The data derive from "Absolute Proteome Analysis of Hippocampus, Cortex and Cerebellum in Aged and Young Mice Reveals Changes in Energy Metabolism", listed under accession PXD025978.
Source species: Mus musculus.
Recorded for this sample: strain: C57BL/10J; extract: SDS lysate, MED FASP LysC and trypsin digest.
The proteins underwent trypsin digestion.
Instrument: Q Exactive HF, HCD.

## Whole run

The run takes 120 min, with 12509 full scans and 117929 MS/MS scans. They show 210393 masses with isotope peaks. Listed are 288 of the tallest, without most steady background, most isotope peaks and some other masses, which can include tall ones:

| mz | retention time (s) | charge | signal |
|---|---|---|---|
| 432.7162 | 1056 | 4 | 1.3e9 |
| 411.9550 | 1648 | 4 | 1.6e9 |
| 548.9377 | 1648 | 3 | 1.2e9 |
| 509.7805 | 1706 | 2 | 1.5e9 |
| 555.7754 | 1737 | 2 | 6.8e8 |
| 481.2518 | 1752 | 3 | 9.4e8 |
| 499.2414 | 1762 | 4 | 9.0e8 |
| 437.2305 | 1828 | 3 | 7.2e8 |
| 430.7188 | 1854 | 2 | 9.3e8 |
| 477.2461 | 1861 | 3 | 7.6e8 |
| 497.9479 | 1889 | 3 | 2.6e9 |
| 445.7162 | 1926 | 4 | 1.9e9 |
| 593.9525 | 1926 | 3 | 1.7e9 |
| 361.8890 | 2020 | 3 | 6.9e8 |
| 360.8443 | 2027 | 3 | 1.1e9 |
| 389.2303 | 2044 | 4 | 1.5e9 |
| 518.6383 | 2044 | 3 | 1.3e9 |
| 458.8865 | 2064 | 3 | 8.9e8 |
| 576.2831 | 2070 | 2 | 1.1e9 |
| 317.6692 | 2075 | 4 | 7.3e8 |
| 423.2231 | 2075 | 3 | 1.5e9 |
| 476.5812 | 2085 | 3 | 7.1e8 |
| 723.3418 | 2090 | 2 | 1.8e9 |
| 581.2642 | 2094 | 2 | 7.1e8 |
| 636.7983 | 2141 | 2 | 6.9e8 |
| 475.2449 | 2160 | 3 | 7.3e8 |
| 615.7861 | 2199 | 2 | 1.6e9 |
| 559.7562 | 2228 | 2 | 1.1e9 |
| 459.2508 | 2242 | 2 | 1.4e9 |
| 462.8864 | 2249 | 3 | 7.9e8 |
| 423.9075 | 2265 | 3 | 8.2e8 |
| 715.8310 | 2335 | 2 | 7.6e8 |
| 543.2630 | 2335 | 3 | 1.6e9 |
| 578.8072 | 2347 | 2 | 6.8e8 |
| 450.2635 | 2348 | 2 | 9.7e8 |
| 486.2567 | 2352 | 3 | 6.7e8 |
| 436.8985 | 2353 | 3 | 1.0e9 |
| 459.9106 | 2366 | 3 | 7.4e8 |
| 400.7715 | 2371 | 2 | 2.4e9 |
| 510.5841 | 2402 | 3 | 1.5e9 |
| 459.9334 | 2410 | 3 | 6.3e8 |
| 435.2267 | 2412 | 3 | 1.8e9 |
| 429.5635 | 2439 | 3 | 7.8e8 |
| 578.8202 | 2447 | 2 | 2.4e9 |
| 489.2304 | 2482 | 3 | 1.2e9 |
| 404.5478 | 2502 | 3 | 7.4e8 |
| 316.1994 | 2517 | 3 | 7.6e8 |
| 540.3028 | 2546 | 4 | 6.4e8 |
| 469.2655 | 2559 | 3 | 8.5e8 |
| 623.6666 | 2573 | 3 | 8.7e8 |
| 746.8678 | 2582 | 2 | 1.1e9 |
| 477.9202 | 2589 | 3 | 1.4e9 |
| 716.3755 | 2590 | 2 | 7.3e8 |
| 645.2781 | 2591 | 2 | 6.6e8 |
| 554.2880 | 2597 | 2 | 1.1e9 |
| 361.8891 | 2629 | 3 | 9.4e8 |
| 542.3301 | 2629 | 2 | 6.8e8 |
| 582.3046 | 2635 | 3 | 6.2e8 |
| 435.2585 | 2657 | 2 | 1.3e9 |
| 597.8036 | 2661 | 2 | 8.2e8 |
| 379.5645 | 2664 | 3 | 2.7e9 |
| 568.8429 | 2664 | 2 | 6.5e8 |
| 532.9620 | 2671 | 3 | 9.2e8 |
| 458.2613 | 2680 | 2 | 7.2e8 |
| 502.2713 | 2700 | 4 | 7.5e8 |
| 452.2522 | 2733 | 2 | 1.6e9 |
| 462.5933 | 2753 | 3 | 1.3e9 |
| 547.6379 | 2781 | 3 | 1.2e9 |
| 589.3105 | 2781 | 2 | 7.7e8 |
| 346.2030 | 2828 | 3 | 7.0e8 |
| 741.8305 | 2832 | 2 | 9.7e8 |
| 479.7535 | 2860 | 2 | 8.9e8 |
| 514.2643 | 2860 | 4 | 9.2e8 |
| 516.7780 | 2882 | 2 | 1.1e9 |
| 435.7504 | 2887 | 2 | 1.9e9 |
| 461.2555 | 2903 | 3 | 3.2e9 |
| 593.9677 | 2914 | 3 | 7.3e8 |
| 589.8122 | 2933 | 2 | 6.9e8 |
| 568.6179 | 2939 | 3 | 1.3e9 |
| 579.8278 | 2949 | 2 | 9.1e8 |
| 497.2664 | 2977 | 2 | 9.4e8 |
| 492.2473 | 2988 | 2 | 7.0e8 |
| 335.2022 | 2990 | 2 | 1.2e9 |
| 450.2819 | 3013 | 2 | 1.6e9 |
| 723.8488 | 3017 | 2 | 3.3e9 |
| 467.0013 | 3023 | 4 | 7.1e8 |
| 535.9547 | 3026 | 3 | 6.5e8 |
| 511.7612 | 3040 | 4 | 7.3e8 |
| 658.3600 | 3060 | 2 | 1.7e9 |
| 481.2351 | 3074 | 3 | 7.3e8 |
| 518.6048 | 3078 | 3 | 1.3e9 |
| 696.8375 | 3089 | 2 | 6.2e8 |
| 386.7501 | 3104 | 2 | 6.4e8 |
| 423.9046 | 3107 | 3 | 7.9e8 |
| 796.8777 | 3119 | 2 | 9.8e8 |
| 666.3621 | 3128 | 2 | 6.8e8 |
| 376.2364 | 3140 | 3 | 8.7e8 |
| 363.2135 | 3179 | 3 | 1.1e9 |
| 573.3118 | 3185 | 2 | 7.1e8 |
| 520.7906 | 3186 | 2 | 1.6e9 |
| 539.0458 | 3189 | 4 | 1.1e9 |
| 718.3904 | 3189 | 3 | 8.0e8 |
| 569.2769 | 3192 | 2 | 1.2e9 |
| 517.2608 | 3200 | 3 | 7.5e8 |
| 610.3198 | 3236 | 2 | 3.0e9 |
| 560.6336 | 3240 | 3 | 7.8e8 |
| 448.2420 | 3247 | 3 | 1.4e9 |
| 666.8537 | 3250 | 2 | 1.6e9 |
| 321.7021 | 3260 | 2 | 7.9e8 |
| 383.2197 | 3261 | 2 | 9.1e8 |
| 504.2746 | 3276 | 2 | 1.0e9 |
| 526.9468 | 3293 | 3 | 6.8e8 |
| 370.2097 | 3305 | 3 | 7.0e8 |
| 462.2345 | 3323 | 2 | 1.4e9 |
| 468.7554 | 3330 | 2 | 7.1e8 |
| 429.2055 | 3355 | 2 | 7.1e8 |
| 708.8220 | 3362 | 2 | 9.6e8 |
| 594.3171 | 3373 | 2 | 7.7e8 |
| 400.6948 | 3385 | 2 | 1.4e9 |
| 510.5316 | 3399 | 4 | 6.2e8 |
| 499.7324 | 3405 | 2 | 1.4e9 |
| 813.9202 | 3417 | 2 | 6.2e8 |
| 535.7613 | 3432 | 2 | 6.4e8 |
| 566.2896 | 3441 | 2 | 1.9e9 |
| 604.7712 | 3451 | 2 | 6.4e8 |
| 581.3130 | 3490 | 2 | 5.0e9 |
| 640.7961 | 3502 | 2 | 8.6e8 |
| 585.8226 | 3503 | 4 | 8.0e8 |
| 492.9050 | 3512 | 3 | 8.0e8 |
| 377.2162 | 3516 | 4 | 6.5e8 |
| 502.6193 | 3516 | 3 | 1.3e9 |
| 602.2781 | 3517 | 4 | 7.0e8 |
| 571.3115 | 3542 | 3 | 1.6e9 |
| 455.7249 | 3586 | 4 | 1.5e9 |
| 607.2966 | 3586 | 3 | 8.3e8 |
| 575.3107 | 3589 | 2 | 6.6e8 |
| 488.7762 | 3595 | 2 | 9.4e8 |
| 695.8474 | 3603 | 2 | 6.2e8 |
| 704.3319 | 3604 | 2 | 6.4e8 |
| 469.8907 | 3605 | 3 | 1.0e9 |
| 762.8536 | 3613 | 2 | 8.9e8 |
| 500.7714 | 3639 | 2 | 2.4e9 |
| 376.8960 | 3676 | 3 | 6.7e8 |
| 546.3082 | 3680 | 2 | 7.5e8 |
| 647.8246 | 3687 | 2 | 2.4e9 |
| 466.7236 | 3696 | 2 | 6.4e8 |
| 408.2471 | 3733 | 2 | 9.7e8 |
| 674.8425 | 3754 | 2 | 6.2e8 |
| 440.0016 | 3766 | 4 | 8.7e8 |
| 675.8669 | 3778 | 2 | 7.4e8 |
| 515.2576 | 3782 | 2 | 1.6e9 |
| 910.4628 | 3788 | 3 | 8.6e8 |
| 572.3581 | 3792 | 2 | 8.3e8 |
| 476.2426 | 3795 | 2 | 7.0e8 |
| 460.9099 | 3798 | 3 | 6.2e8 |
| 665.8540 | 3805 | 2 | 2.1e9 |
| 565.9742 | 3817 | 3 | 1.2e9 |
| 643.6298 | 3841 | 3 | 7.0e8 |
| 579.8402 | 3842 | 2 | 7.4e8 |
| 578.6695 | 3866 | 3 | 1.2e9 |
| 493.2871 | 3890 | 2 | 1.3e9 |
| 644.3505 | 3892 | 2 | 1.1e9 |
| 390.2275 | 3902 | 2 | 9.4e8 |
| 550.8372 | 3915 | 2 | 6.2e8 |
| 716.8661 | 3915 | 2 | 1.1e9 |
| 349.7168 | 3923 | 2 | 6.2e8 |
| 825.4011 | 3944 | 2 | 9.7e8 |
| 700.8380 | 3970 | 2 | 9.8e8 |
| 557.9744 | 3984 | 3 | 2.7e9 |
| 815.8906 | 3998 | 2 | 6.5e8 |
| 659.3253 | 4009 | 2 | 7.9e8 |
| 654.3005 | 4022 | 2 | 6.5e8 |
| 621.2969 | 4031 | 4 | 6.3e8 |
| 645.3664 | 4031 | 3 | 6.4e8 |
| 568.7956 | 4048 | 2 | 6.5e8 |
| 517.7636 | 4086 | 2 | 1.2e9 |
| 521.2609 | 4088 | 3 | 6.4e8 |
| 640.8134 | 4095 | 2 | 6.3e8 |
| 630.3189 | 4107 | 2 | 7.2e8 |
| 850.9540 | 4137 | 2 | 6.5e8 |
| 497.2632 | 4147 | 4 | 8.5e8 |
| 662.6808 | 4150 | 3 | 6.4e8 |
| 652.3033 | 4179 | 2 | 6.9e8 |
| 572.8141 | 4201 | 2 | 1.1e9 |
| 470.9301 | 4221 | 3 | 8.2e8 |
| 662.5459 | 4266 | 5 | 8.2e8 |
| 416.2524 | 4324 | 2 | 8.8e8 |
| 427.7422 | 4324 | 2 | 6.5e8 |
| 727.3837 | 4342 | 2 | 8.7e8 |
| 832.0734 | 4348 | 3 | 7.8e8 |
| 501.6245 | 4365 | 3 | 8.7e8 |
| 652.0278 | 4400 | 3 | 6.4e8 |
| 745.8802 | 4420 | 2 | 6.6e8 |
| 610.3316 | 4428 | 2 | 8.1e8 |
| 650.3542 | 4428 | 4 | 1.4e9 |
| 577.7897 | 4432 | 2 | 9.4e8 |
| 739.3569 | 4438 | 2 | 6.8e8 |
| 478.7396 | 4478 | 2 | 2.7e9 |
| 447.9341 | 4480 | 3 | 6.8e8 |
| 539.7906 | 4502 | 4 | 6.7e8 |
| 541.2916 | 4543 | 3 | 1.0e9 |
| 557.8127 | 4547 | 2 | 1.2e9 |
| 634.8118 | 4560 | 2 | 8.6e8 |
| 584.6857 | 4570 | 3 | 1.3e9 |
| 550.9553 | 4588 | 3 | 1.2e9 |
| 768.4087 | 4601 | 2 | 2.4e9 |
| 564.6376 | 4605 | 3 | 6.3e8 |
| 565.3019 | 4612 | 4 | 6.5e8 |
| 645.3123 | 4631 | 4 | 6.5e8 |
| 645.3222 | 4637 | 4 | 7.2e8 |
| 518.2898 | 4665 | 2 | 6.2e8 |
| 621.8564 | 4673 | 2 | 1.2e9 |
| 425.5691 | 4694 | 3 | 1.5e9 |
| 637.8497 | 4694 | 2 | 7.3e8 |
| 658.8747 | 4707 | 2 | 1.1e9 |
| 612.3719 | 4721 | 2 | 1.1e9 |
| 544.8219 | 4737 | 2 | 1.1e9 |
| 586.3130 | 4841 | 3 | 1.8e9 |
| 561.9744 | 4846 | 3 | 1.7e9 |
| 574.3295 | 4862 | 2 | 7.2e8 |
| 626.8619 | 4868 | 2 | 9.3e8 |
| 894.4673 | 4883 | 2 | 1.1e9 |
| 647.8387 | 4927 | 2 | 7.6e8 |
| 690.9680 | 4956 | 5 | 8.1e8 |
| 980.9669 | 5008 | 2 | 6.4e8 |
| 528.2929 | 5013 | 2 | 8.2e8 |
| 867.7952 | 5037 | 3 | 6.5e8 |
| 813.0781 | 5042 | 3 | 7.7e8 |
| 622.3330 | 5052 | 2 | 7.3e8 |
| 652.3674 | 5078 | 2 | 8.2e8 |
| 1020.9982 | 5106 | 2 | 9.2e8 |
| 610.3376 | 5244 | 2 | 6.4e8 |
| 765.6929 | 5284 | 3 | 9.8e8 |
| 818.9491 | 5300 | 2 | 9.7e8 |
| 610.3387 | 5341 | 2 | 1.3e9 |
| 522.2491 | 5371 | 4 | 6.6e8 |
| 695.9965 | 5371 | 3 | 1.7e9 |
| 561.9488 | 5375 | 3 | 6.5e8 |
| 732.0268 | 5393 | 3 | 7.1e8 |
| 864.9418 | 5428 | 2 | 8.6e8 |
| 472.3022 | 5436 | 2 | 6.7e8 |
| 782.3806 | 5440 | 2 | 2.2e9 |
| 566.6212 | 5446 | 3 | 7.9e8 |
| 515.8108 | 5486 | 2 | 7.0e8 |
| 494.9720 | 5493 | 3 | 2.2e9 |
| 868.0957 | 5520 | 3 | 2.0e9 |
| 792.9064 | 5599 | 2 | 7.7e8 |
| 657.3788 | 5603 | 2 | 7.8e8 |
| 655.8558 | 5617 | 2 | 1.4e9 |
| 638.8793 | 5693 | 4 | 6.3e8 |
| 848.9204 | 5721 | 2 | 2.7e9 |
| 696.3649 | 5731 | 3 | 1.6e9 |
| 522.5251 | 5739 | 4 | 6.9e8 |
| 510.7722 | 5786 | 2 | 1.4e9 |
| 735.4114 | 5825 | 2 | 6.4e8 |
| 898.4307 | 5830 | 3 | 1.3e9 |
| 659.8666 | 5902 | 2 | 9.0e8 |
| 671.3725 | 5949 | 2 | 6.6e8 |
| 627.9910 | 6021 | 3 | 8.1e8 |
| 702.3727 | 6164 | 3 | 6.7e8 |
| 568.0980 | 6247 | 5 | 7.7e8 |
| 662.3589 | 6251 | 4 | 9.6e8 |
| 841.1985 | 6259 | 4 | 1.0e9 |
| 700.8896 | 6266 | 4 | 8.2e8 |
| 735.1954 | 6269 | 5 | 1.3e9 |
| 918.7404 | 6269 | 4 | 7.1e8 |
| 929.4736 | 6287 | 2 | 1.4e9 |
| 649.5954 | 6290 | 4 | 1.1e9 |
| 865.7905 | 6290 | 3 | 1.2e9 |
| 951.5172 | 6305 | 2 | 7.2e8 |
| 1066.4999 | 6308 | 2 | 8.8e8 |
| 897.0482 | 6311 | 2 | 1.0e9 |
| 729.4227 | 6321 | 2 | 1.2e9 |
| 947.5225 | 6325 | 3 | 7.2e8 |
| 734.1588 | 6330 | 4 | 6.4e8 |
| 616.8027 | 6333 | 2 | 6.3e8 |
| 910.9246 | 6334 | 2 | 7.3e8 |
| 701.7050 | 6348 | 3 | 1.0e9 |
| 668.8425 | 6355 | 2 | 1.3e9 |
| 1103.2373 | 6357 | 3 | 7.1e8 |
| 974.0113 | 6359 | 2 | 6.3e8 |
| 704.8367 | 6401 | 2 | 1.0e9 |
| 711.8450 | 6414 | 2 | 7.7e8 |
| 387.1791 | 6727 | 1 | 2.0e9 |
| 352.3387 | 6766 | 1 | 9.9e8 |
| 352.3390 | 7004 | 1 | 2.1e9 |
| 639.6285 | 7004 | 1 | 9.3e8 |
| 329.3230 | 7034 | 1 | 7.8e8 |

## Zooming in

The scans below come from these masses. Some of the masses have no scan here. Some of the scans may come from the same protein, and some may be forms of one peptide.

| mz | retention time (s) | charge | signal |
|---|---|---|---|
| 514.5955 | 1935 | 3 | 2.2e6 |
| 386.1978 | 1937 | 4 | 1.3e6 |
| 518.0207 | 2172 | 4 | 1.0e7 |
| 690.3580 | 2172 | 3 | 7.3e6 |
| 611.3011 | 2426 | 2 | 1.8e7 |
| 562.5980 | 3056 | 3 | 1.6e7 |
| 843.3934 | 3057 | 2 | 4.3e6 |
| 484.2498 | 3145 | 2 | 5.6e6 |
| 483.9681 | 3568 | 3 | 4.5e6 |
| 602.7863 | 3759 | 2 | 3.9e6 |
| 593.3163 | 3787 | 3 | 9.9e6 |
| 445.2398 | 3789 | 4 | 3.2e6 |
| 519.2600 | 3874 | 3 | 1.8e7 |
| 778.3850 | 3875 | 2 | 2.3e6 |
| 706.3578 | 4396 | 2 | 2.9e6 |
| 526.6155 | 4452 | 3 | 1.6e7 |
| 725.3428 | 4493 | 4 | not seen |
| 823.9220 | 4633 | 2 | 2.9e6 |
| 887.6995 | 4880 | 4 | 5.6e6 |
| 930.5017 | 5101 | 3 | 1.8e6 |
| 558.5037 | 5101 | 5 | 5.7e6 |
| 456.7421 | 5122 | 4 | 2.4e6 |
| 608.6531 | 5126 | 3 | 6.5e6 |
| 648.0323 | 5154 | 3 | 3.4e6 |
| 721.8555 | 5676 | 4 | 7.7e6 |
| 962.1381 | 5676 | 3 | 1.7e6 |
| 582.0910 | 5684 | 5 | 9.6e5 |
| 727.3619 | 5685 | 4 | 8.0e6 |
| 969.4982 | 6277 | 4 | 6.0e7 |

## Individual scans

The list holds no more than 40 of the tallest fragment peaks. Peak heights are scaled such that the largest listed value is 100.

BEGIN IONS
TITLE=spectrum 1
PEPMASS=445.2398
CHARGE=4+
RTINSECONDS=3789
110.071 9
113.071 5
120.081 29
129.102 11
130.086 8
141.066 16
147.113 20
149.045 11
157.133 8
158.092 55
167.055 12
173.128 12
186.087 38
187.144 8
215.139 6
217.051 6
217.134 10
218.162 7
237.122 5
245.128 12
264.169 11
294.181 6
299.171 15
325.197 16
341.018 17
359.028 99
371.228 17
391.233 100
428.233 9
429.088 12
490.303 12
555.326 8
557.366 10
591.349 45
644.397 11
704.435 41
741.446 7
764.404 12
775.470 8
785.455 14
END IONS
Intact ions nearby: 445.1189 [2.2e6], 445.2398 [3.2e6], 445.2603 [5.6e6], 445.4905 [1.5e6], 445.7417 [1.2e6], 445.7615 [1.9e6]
Top candidate: ADRLVQMSICSSLARK - 60%
Marked peaks: y1 (147.113), y7 (764.404), b5 (555.326), y1-H2O (129.102), y1-NH3 (130.086)

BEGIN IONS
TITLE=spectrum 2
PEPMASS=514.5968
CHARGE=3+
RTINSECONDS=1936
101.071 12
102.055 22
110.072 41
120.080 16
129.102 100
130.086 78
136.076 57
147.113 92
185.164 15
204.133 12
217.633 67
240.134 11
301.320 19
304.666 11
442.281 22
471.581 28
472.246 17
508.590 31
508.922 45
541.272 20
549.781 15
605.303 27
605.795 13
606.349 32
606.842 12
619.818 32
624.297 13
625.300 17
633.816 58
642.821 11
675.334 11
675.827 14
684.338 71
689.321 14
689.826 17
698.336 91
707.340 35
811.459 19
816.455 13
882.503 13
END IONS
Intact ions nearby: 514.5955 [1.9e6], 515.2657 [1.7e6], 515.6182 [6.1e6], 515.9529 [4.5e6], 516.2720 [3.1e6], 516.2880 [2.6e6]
Top candidate: EERLRSFYQGEK - 90%
Marked peaks: y1 (147.113), y5 (624.297), y11^3 (471.581), b8^2 (541.272), b9^2 (605.303), b10^2 (633.816), b11^2 (698.336), y1-H2O (129.102), y1-NH3 (130.086), b10-NH3^2 (625.300), b11-H2O^2 (689.321), b11-NH3^2 (689.826), a1 (102.055), parent-H2O^3 (508.590), parent-NH3^3 (508.922), imm. Q (101.071), imm. F (120.080), imm. Y (136.076)

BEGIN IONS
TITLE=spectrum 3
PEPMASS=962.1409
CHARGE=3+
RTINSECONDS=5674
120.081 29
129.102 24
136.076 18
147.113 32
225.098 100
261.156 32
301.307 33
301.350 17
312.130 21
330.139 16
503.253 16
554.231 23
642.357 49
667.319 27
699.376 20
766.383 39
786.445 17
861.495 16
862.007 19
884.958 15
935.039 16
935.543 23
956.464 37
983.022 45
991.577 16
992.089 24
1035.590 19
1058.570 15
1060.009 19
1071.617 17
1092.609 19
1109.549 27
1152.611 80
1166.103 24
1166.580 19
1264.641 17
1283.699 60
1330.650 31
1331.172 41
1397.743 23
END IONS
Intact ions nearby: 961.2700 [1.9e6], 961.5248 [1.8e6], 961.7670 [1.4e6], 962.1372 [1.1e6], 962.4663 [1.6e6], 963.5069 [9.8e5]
Top candidate: SHSNQLVTDCISAMNPDTVLRVGGAGNK - 90%
Marked peaks: y1 (147.113), y2 (261.156), y6 (503.253), y11 (1071.617), y13 (1283.699), y13^2 (642.357), y14 (1397.743), y14^2 (699.376), y21^2 (1060.009), y22^2 (1109.549), y23^2 (1166.103), y26^2 (1330.650), b2 (225.098), b3 (312.130), b5 (554.231), b6 (667.319), b7 (766.383), y1-H2O (129.102), parent-NH3^3 (956.464), int SNQ (330.139)

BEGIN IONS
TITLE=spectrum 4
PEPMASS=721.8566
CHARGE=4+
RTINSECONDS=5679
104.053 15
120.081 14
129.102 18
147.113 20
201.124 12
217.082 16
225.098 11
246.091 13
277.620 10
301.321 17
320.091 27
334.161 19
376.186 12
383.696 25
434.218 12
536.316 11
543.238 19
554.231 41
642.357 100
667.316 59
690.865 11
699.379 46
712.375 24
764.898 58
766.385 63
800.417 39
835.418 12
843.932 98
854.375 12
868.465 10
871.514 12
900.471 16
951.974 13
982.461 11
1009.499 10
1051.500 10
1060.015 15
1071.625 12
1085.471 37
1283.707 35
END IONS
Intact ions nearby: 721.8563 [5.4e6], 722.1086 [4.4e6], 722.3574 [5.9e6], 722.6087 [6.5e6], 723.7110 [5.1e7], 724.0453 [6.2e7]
The same neutral mass as scan 3, in a different charge state and at about the same time. The peaks in common include scan 3's b6, b7, y1, y11, y13, y13^2, y14^2 and y21^2.
Top candidate: SHSNQLVTDCISAMNPDTVLRVGGAGNK - 99%
Marked peaks: y1 (147.113), y9 (871.514), y11 (1071.625), y11^2 (536.316), y13 (1283.707), y13^2 (642.357), y14^2 (699.379), y15^2 (764.898), y16^2 (800.417), y17^2 (843.932), y18^2 (900.471), y19^2 (951.974), y20^2 (1009.499), y21^2 (1060.015), b2 (225.098), b5 (554.231), b5^2 (277.620), b6 (667.316), b6^2 (334.161), b7 (766.385), b7^2 (383.696), b8^2 (434.218), b9 (982.461), b10 (1085.471), b10^2 (543.238), y1-H2O (129.102), y14-NH3^2 (690.865), y17-NH3^2 (835.418), y21-NH3^2 (1051.500), int VT (201.124), int TD (217.082), int MN (246.091), int TDC (320.091), imm. M (104.053)

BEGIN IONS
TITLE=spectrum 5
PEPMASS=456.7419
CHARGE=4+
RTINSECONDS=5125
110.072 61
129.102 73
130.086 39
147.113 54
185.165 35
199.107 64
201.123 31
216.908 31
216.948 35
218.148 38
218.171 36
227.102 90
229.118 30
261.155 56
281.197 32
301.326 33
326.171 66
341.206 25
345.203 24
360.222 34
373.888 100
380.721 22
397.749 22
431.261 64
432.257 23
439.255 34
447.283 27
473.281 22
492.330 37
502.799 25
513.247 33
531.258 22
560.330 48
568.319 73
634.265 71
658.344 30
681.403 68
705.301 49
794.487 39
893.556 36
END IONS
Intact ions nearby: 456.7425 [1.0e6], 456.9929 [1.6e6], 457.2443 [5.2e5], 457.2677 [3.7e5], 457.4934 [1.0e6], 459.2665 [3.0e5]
Top candidate: KWDTCAPEVILHAVGGK - 99%
Marked peaks: y1 (147.113), y3 (261.155), y4 (360.222), y5 (431.261), y6 (568.319), y7 (681.403), y7^2 (341.206), y8 (794.487), y8^2 (397.749), y9 (893.556), y9^2 (447.283), y11^2 (560.330), y11^3 (373.888), b4 (531.258), b5 (634.265), b6 (705.301), y1-H2O (129.102), y1-NH3 (130.086), y10-H2O^2 (502.799), b4-H2O (513.247), int PE-CO (199.107), int EV-CO (201.123), int PE (227.102), int EV (229.118), int PEV (326.171), int PEVI (439.255), imm. H (110.072)

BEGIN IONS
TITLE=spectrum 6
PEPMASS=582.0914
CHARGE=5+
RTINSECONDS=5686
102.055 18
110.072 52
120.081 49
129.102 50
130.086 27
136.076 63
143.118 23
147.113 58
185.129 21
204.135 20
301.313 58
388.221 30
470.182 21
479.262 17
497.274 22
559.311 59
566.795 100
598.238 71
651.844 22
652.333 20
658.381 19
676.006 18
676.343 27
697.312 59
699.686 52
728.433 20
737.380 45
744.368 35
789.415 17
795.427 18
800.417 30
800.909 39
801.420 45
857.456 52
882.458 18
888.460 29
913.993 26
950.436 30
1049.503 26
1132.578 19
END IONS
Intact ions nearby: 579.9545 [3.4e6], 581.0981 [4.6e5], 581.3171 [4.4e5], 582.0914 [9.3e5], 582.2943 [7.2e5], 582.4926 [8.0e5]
Top candidate: HMNSAGVLAALRNYEYYASHVPESVK - 90%
Marked peaks: y1 (147.113), y5 (559.311), y6 (658.381), y7 (795.427), y8 (882.458), y16^3 (652.333), y17^3 (676.006), y18^3 (699.686), y19^3 (737.380), y21^3 (789.415), b4 (470.182), b6 (598.238), b7 (697.312), y1-H2O (129.102), y1-NH3 (130.086), int LA (185.129), imm. E (102.055), imm. H (110.072), imm. Y (136.076), y17^3+i (676.343)

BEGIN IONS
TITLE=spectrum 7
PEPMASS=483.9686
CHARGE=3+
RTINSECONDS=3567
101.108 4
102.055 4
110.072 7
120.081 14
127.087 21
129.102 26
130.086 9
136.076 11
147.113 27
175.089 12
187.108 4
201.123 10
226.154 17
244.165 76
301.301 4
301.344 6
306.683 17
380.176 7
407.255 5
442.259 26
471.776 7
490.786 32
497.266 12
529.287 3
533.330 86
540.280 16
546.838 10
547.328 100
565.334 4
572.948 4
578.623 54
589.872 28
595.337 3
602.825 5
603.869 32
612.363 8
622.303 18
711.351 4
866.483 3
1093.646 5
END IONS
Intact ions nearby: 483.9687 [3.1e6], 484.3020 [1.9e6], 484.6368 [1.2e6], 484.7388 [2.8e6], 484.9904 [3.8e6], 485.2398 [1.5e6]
Top candidate: RRLADLTGPIIPK - 99%
Marked peaks: y1 (147.113), y2 (244.165), b5 (612.363), b5^2 (306.683), b8^2 (442.259), b9^2 (490.786), b10 (1093.646), b10^2 (547.328), b11^2 (603.869), y1-H2O (129.102), y1-NH3 (130.086), y2-H2O (226.154), b5-NH3 (595.337), b8-NH3 (866.483), imm. K (101.108)

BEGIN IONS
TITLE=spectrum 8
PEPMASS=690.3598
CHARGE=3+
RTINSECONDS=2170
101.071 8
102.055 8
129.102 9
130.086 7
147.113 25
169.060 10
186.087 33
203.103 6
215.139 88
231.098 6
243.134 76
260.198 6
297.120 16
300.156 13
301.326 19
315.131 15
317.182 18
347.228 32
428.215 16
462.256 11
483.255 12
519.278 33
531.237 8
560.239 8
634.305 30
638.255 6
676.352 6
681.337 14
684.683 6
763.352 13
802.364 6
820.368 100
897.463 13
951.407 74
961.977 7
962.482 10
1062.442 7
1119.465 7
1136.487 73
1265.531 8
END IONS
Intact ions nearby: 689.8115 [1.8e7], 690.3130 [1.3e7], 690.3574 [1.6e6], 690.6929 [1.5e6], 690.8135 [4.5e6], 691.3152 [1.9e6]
Top candidate: TELSPRPGAAGRELTQEEK - 90%
Marked peaks: y1 (147.113), y3^2 (203.103), y5 (634.305), b2 (231.098), b11^2 (519.278), b17^2 (897.463), b18^2 (961.977), y1-H2O (129.102), y1-NH3 (130.086), parent-NH3^3 (684.683), imm. Q (101.071), imm. E (102.055), b18^2+i (962.482)

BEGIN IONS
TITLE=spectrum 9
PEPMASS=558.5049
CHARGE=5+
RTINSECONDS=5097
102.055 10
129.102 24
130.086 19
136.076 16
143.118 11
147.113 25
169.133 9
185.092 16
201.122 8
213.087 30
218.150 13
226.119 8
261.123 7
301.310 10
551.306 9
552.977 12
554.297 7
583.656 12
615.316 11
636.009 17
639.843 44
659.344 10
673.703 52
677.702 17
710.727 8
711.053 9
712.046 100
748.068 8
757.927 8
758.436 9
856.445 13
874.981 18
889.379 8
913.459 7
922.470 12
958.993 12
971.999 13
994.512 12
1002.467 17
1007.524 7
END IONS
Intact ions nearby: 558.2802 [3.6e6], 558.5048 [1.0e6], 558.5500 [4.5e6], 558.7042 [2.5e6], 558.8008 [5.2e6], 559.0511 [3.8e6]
Top candidate: YPVGIEVGPQPHGVLRADILDQMRK - 90%
Marked peaks: y1 (147.113), y13^2 (757.927), y14^3 (551.306), y15^2 (874.981), y15^3 (583.656), y18^3 (677.702), y19^3 (710.727), b2 (261.123), b6 (659.344), y1-H2O (129.102), y1-NH3 (130.086), imm. E (102.055), imm. Y (136.076)

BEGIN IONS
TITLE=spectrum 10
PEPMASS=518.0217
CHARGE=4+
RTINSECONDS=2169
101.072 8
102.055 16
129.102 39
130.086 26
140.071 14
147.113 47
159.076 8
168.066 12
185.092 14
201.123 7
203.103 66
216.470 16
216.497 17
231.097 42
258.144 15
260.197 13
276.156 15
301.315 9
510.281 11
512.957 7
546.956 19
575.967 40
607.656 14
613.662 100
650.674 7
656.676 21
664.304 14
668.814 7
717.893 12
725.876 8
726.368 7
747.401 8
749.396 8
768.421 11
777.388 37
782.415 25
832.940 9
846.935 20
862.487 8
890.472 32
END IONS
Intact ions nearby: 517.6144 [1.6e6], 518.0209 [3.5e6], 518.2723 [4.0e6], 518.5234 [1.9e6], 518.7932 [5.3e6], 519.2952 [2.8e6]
Same neutral mass as scan 8, at another charge and at about the same time. Recurring here: that scan's b2, y1 and y3^2.
Top candidate: TELSPRPGAAGRELTQEEK - 90%
Marked peaks: y1 (147.113), y2 (276.156), y3^2 (203.103), y15^3 (546.956), y16^3 (575.967), y17^3 (613.662), y18^3 (656.676), b2 (231.097), b16^2 (832.940), y1-H2O (129.102), y1-NH3 (130.086), y2-H2O (258.144), int SP (185.092), int LS (201.123), int PGAAGR (510.281), imm. Q (101.072), imm. E (102.055)

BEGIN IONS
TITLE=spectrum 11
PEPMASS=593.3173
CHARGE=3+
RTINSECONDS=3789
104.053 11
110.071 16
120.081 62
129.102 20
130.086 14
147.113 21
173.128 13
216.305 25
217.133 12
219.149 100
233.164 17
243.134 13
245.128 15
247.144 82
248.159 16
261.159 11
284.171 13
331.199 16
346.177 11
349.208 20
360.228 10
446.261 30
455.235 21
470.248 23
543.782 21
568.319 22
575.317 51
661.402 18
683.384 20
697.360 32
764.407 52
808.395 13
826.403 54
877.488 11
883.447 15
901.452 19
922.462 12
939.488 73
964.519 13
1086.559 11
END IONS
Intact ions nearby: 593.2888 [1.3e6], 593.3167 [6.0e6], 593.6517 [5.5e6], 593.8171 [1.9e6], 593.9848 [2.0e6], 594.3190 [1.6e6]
Top candidate: ADRLVQMSICSSLARK - 90%
Marked peaks: y1 (147.113), y6 (661.402), y6^2 (331.199), y7 (764.407), y8 (877.488), y9 (964.519), b6 (683.384), b8 (901.452), y1-H2O (129.102), y1-NH3 (130.086), b8-H2O (883.447), imm. M (104.053)

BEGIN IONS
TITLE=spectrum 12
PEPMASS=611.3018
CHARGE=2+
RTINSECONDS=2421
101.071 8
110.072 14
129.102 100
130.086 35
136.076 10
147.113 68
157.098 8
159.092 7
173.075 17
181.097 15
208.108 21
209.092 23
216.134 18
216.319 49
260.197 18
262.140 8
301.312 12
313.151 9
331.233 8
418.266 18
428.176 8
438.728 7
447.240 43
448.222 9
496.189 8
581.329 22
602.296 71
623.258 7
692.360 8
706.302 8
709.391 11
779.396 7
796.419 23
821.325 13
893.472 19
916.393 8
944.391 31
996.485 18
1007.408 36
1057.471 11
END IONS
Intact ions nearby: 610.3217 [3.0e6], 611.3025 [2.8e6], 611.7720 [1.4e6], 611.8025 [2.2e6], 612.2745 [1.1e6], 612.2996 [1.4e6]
Top candidate: QPCPSQYSAIK - 99%
Marked peaks: y1 (147.113), y2 (260.197), y3 (331.233), y4 (418.266), y5 (581.329), y6 (709.391), y7 (796.419), y8 (893.472), y8^2 (447.240), y9 (996.485), y1-H2O (129.102), y1-NH3 (130.086), y6-NH3 (692.360), y7-NH3 (779.396), y8-NH3^2 (438.728), b2-H2O (208.108), b2-NH3 (209.092), b5-NH3 (496.189), b6-H2O (623.258), b9-H2O (944.391), b10-H2O (1057.471), a1 (101.071), parent-H2O^2 (602.296), int PSQ (313.151), imm. Y (136.076)

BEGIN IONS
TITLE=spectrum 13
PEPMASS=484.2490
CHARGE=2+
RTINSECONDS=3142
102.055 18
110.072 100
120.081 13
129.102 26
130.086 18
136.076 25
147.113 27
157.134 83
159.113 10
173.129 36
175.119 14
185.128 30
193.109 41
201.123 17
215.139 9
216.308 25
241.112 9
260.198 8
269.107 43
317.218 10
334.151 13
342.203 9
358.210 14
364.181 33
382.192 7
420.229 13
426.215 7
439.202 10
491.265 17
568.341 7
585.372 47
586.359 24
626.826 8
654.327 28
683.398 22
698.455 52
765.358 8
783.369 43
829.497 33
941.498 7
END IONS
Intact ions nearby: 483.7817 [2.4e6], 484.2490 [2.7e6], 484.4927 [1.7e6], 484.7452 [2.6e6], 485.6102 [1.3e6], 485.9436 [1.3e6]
Top candidate: ALEYACGIK - 99%
Marked peaks: y1 (147.113), y2 (260.198), y3 (317.218), y4 (420.229), y5 (491.265), y6 (654.327), y7 (783.369), b2 (185.128), y1-H2O (129.102), y1-NH3 (130.086), y7-H2O (765.358), a2 (157.134), imm. E (102.055), imm. Y (136.076)

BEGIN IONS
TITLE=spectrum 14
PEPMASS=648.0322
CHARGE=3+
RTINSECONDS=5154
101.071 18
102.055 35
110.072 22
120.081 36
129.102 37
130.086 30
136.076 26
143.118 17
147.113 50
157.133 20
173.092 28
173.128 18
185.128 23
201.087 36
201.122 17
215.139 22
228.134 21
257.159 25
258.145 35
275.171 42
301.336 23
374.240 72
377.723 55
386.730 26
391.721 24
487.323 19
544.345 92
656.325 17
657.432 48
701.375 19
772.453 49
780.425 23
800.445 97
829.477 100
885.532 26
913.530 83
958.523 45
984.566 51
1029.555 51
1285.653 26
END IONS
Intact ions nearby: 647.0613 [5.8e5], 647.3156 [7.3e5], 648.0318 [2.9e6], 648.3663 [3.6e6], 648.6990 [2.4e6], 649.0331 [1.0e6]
Top candidate: AGTIVRCVIAEGDLGIVQK - 98%
Marked peaks: y1 (147.113), y2 (275.171), y3 (374.240), y4 (487.323), y5 (544.345), y6 (657.432), y7 (772.453), y7^2 (386.730), y8 (829.477), y9 (958.523), y10 (1029.555), b7 (701.375), b8 (800.445), b9 (913.530), b10 (984.566), b13 (1285.653), y1-H2O (129.102), y1-NH3 (130.086), y2-H2O (257.159), y2-NH3 (258.145), y7-H2O^2 (377.723), b8-H2O^2 (391.721), a2 (101.071), a9 (885.532), int IA-CO (157.133), int AE-CO (173.092), int IA (185.128), int AE (201.087), int TI (215.139), int VQ (228.134), imm. E (102.055)

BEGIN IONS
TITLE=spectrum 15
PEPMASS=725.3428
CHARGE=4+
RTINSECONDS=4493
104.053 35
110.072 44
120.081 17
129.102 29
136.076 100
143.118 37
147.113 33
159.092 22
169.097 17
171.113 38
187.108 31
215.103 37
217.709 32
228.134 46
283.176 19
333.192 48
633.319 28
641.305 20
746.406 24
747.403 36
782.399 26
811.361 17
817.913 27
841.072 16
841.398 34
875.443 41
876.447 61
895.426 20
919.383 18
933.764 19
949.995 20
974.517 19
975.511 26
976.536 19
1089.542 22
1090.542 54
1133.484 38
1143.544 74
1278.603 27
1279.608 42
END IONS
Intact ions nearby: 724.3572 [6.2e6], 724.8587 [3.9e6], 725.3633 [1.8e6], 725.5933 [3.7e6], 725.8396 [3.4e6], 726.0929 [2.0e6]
Top candidate: VDYPRNESGDMAAVIHPNLQDQDWK - 90%
Marked peaks: y1 (147.113), y2 (333.192), y9 (1143.544), y13^2 (782.399), y14^2 (817.913), y22^3 (841.072), y23^3 (895.426), y24^3 (933.764), b2 (215.103), b10 (1133.484), y1-H2O (129.102), a2 (187.108), int AV-CO (143.118), int AV (171.113), int NL (228.134), imm. M (104.053), imm. H (110.072), imm. Y (136.076), imm. W (159.092)

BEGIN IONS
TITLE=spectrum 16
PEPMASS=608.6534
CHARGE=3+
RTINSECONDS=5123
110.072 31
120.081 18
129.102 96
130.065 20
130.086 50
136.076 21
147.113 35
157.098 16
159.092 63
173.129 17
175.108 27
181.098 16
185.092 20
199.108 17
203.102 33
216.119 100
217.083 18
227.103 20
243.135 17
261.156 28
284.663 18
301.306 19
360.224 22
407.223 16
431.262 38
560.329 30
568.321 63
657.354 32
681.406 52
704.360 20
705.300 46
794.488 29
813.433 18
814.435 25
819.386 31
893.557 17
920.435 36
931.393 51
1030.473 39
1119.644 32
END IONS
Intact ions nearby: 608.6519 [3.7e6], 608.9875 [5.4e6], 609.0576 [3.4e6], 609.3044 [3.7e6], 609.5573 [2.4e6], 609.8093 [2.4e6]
Same neutral mass as scan 5, in a different charge state and at about the same time. Recurring here: that scan's y3, y4, y5, y6, y7, y8, y9 and y11^2.
Top candidate: KWDTCAPEVILHAVGGK - 99%
Marked peaks: y1 (147.113), y3 (261.156), y4 (360.224), y5 (431.262), y6 (568.321), y6^2 (284.663), y7 (681.406), y8 (794.488), y9 (893.557), y11 (1119.644), y11^2 (560.329), b6 (705.300), b8 (931.393), b9 (1030.473), y1-H2O (129.102), y1-NH3 (130.086), int VG (157.098), int PE-CO (199.108), int DT (217.083), int PE (227.103), imm. H (110.072), imm. W (159.092)

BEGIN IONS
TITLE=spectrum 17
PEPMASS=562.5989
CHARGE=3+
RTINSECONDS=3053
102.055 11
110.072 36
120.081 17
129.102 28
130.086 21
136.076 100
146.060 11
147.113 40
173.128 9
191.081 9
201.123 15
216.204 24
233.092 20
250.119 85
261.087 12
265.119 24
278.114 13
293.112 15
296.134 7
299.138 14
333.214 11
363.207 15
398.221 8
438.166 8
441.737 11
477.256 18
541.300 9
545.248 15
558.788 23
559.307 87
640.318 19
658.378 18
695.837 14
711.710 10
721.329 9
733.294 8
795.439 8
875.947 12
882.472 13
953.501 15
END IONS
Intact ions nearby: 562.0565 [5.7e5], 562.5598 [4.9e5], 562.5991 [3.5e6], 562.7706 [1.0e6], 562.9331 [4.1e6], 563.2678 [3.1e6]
Relative to scan 6, the neutral mass is about 1220.65 Da lighter. Recurring here: scan 6's y1, y5, y6, y7 and y8.
Top candidate: NYEYYASHVPESVK - 99%
Marked peaks: y1 (147.113), y3 (333.214), y5 (559.307), y6 (658.378), y7 (795.439), y7^2 (398.221), y8 (882.472), y8^2 (441.737), y9 (953.501), y9^2 (477.256), y10^2 (558.788), y11^2 (640.318), b2 (278.114), y1-H2O (129.102), y1-NH3 (130.086), y5-H2O (541.300), y12-H2O^2 (695.837), b2-NH3 (261.087), a2 (250.119), int YE-CO (265.119), int YE (293.112), int ASH (296.134), imm. E (102.055), imm. H (110.072), imm. Y (136.076)

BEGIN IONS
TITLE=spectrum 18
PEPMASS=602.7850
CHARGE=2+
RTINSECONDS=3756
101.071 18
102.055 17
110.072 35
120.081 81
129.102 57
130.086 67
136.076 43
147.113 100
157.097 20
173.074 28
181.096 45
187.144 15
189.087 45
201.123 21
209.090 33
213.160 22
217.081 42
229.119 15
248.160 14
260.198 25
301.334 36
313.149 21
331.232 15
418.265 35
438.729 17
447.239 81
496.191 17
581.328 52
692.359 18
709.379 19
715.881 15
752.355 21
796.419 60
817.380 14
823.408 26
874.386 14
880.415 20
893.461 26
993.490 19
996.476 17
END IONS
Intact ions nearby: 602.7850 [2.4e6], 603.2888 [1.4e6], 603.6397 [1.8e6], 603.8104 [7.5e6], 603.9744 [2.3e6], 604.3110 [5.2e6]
Against scan 12, the neutral mass is about 17.03 Da lighter. The peaks in common include that scan's y3, y4, y5, y6, y7, y8, y8^2 and y9.
Top candidate: [Gln->pyro-Glu]-QPCPSQYSAIK - 99%
Marked peaks: y1 (147.113), y2 (260.198), y3 (331.232), y4 (418.265), y5 (581.328), y6 (709.379), y7 (796.419), y8 (893.461), y8^2 (447.239), y9 (996.476), b2 (209.090), b5 (496.191), y1-H2O (129.102), y1-NH3 (130.086), y6-NH3 (692.359), y8-NH3^2 (438.729), a2 (181.096), int PSQ (313.149), imm. Q (101.071), imm. Y (136.076)

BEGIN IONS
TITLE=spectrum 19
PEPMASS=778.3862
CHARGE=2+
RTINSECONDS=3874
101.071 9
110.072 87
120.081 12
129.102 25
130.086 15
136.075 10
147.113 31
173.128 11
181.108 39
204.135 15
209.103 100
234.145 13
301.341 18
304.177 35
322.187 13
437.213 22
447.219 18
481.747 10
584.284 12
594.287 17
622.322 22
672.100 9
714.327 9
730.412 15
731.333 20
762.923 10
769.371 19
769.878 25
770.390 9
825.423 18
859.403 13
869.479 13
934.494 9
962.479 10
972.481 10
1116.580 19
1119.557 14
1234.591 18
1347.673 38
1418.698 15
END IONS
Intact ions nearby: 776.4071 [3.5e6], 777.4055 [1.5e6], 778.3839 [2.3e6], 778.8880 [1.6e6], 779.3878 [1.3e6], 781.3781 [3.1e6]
Top candidate: HALDFIQHFNEGK - 99%
Marked peaks: y1 (147.113), y2 (204.135), y4 (447.219), y5 (594.287), y7 (859.403), y8 (972.481), y9 (1119.557), y10 (1234.591), y11 (1347.673), y12 (1418.698), b2 (209.103), b3 (322.187), b4 (437.213), b5 (584.284), b7 (825.423), b8 (962.479), b8^2 (481.747), y1-H2O (129.102), y1-NH3 (130.086), y6-NH3 (714.327), b3-H2O (304.177), a2 (181.108), a8 (934.494), parent-H2O^2 (769.371), parent-NH3^2 (769.878), imm. Q (101.071), imm. H (110.072), imm. F (120.081)

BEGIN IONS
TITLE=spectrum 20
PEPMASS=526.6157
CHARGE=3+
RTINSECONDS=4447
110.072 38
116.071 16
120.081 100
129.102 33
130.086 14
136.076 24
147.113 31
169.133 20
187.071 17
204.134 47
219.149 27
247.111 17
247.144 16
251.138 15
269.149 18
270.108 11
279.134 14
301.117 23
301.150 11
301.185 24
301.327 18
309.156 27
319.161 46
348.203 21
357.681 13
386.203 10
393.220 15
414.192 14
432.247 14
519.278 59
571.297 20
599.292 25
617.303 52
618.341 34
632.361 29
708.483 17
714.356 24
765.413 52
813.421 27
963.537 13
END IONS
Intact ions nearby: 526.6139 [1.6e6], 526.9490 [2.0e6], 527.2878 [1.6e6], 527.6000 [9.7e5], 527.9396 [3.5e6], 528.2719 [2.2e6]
Top candidate: PLHPGDPVFVSLDGK - 99%
Marked peaks: y1 (147.113), y2 (204.134), y3 (319.161), y4 (432.247), y5 (519.278), y6 (618.341), y7 (765.413), b3 (348.203), b6 (617.303), b6^2 (309.156), b7 (714.356), b7^2 (357.681), b8 (813.421), y1-H2O (129.102), y1-NH3 (130.086), y3-H2O (301.150), y5-H2O^2 (251.138), b6-H2O (599.292), int VF-CO (219.149), int VF (247.144), int PGD (270.108), imm. H (110.072), imm. F (120.081)

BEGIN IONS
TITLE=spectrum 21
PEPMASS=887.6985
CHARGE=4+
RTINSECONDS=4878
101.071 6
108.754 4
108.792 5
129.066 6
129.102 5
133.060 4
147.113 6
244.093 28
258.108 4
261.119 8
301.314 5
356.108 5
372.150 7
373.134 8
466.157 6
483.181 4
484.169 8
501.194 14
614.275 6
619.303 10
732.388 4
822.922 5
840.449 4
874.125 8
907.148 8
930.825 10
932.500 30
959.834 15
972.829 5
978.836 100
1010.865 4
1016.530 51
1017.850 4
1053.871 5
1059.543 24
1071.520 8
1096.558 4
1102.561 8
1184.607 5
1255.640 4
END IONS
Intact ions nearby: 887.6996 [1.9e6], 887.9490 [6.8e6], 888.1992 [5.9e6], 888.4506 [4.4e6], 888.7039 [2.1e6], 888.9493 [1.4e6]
Top candidate: GADQEIGSAVSAAQRQDPIRELPGPGSQLGGTAGEK - 90%
Marked peaks: y1 (147.113), y7 (619.303), y8 (732.388), y14 (1255.640), y19^2 (932.500), y26^3 (874.125), y27^3 (907.148), y28^3 (930.825), y29^3 (959.834), y30^3 (978.836), y31^3 (1016.530), y32^3 (1059.543), b2 (129.066), b3 (244.093), b4 (372.150), b5 (501.194), b6 (614.275), y1-H2O (129.102), b5-H2O (483.181), b5-NH3 (484.169), a2 (101.071), int QE (258.108), int DQE (373.134)

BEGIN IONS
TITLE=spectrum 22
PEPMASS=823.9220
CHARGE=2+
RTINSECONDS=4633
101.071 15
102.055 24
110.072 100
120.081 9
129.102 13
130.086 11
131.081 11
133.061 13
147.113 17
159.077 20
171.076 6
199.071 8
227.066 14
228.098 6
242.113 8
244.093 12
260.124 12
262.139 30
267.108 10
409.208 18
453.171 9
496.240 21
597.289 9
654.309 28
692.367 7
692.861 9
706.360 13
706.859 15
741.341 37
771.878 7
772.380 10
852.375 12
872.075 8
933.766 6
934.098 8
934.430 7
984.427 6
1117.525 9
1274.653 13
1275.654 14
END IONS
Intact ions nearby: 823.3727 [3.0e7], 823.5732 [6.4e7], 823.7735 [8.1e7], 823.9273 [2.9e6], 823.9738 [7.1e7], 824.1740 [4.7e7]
Top candidate: none found
Part of the spectrum fits: TGTLTQNRMTVAHMWFDNQIHEADTTEDQSGTSFDK (5+), giving y1 (147.113), b2 (159.077), b3 (260.124), y2 (262.139), y3 (409.208), y4 (496.240), y5 (597.289), y6 (654.309), y7 (741.341), y9 (984.427), b12 (1274.653)

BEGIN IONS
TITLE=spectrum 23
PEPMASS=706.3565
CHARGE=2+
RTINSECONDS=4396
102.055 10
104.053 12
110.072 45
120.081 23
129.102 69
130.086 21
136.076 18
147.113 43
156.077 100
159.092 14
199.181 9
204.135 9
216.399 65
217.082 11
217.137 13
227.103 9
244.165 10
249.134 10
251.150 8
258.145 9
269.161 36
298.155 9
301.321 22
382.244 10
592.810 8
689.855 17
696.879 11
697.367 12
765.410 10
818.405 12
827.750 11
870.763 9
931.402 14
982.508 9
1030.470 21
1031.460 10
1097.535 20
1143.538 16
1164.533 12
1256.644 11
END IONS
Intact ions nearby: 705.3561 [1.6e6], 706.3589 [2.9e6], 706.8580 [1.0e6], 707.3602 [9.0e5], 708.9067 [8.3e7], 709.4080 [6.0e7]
Compared with scan 16, the neutral mass is about 412.24 Da lighter. Shared peaks include that scan's b8 and b9. Shifted by that mass: that scan's y6 to 156.077 (y1 here), y7 to 269.161 (y2 here), y8 to 382.244 (y3 here).
Top candidate: KWDTCAPEVILH - 99%
Marked peaks: y1 (156.077), y2 (269.161), y3 (382.244), y9 (982.508), y10 (1097.535), b8 (931.402), b9 (1030.470), b10 (1143.538), b11 (1256.644), y2-H2O (251.150), b2-NH3 (298.155), imm. E (102.055), imm. H (110.072), imm. W (159.092)

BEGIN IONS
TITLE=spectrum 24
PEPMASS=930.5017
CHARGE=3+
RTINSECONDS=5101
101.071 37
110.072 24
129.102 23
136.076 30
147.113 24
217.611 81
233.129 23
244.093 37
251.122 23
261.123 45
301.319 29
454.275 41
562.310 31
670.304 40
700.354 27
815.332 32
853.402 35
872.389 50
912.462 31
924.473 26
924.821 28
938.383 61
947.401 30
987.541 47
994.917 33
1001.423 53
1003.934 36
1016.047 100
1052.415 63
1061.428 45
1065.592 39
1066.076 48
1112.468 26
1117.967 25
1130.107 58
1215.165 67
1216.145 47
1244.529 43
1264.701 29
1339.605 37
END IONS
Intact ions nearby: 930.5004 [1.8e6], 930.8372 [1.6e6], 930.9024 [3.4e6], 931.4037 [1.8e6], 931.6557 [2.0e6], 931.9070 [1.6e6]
Top candidate: YPVGIEVGPQPHGVLRADILDQMRK selected as M+1 - 90%
Marked peaks: y1 (147.113), y4 (562.310), y17^2 (987.541), y18^2 (1016.047), y19^2 (1065.592), y20^2 (1130.107), y22^2 (1215.165), y23^2 (1264.701), b2 (261.123), y1-H2O (129.102), a2 (233.129), imm. Q (101.071), imm. H (110.072), imm. Y (136.076)

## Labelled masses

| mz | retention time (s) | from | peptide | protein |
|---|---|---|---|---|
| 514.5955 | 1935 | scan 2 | EERLRSFYQGEK | Lclat1 |
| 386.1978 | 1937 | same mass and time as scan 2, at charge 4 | EERLRSFYQGEK | Lclat1 |
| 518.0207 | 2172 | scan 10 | TELSPRPGAAGRELTQEEK | Eif2b4 |
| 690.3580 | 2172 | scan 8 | TELSPRPGAAGRELTQEEK | Eif2b4 |
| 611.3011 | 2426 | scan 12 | QPCPSQYSAIK | Bpnt1 |
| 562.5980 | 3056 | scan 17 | NYEYYASHVPESVK | Bpnt1 |
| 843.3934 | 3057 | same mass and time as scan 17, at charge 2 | NYEYYASHVPESVK | Bpnt1 |
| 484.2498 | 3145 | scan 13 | ALEYACGIK | Lhpp |
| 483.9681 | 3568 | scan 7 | RRLADLTGPIIPK | Tmod1 |
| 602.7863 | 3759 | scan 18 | [Gln->pyro-Glu]-QPCPSQYSAIK | Bpnt1 |
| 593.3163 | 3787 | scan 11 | ADRLVQMSICSSLARK | Bpnt1 |
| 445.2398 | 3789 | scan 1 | ADRLVQMSICSSLARK (uncertain) | Bpnt1, if the peptide is right |
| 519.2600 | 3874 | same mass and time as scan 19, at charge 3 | HALDFIQHFNEGK | Aspa |
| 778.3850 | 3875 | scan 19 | HALDFIQHFNEGK | Aspa |
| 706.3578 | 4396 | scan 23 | KWDTCAPEVILH | Bpnt1 |
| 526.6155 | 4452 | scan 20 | PLHPGDPVFVSLDGK | Aspa |
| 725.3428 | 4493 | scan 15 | VDYPRNESGDMAAVIHPNLQDQDWK | Aspa |
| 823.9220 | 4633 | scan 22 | unlabelled | - |
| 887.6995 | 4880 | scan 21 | GADQEIGSAVSAAQRQDPIRELPGPGSQLGGTAGEK | Eif2b4 |
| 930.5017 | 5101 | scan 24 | YPVGIEVGPQPHGVLRADILDQMRK selected as M+1 | Aspa |
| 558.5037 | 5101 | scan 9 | YPVGIEVGPQPHGVLRADILDQMRK | Aspa |
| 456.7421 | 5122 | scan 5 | KWDTCAPEVILHAVGGK | Bpnt1 |
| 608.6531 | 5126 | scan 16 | KWDTCAPEVILHAVGGK | Bpnt1 |
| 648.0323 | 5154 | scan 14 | AGTIVRCVIAEGDLGIVQK | Bpnt1 |
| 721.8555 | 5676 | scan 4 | SHSNQLVTDCISAMNPDTVLRVGGAGNK | Bpnt1 |
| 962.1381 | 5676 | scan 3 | SHSNQLVTDCISAMNPDTVLRVGGAGNK | Bpnt1 |
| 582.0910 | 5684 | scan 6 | HMNSAGVLAALRNYEYYASHVPESVK | Bpnt1 |
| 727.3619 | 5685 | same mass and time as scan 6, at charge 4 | HMNSAGVLAALRNYEYYASHVPESVK | Bpnt1 |
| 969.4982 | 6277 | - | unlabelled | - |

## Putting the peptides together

- Scans 3, 4, 5, 6, 11, 12, 14, 16, 17, 18 and 23: 8 peptides of 3'(2'),5'-bisphosphate nucleotidase 1 (Bpnt1, Q9Z0S1). These scans cover residues 22-40, 50-65, 98-108, 197-224, 245-261 and 278-303 of its 308 residues. Scan 1 may belong here too.
- Scans 8, 10 and 21: 2 peptides of Translation initiation factor eIF2B subunit delta (Eif2b4, Q61749). These scans cover residues 18-36 and 55-90 of its 524 residues.
- Scans 9, 15, 19, 20 and 24: 4 peptides of Aspartoacylase (Aspa, Q8R3P0). These scans cover residues 172-196, 200-212 and 228-267 of its 312 residues.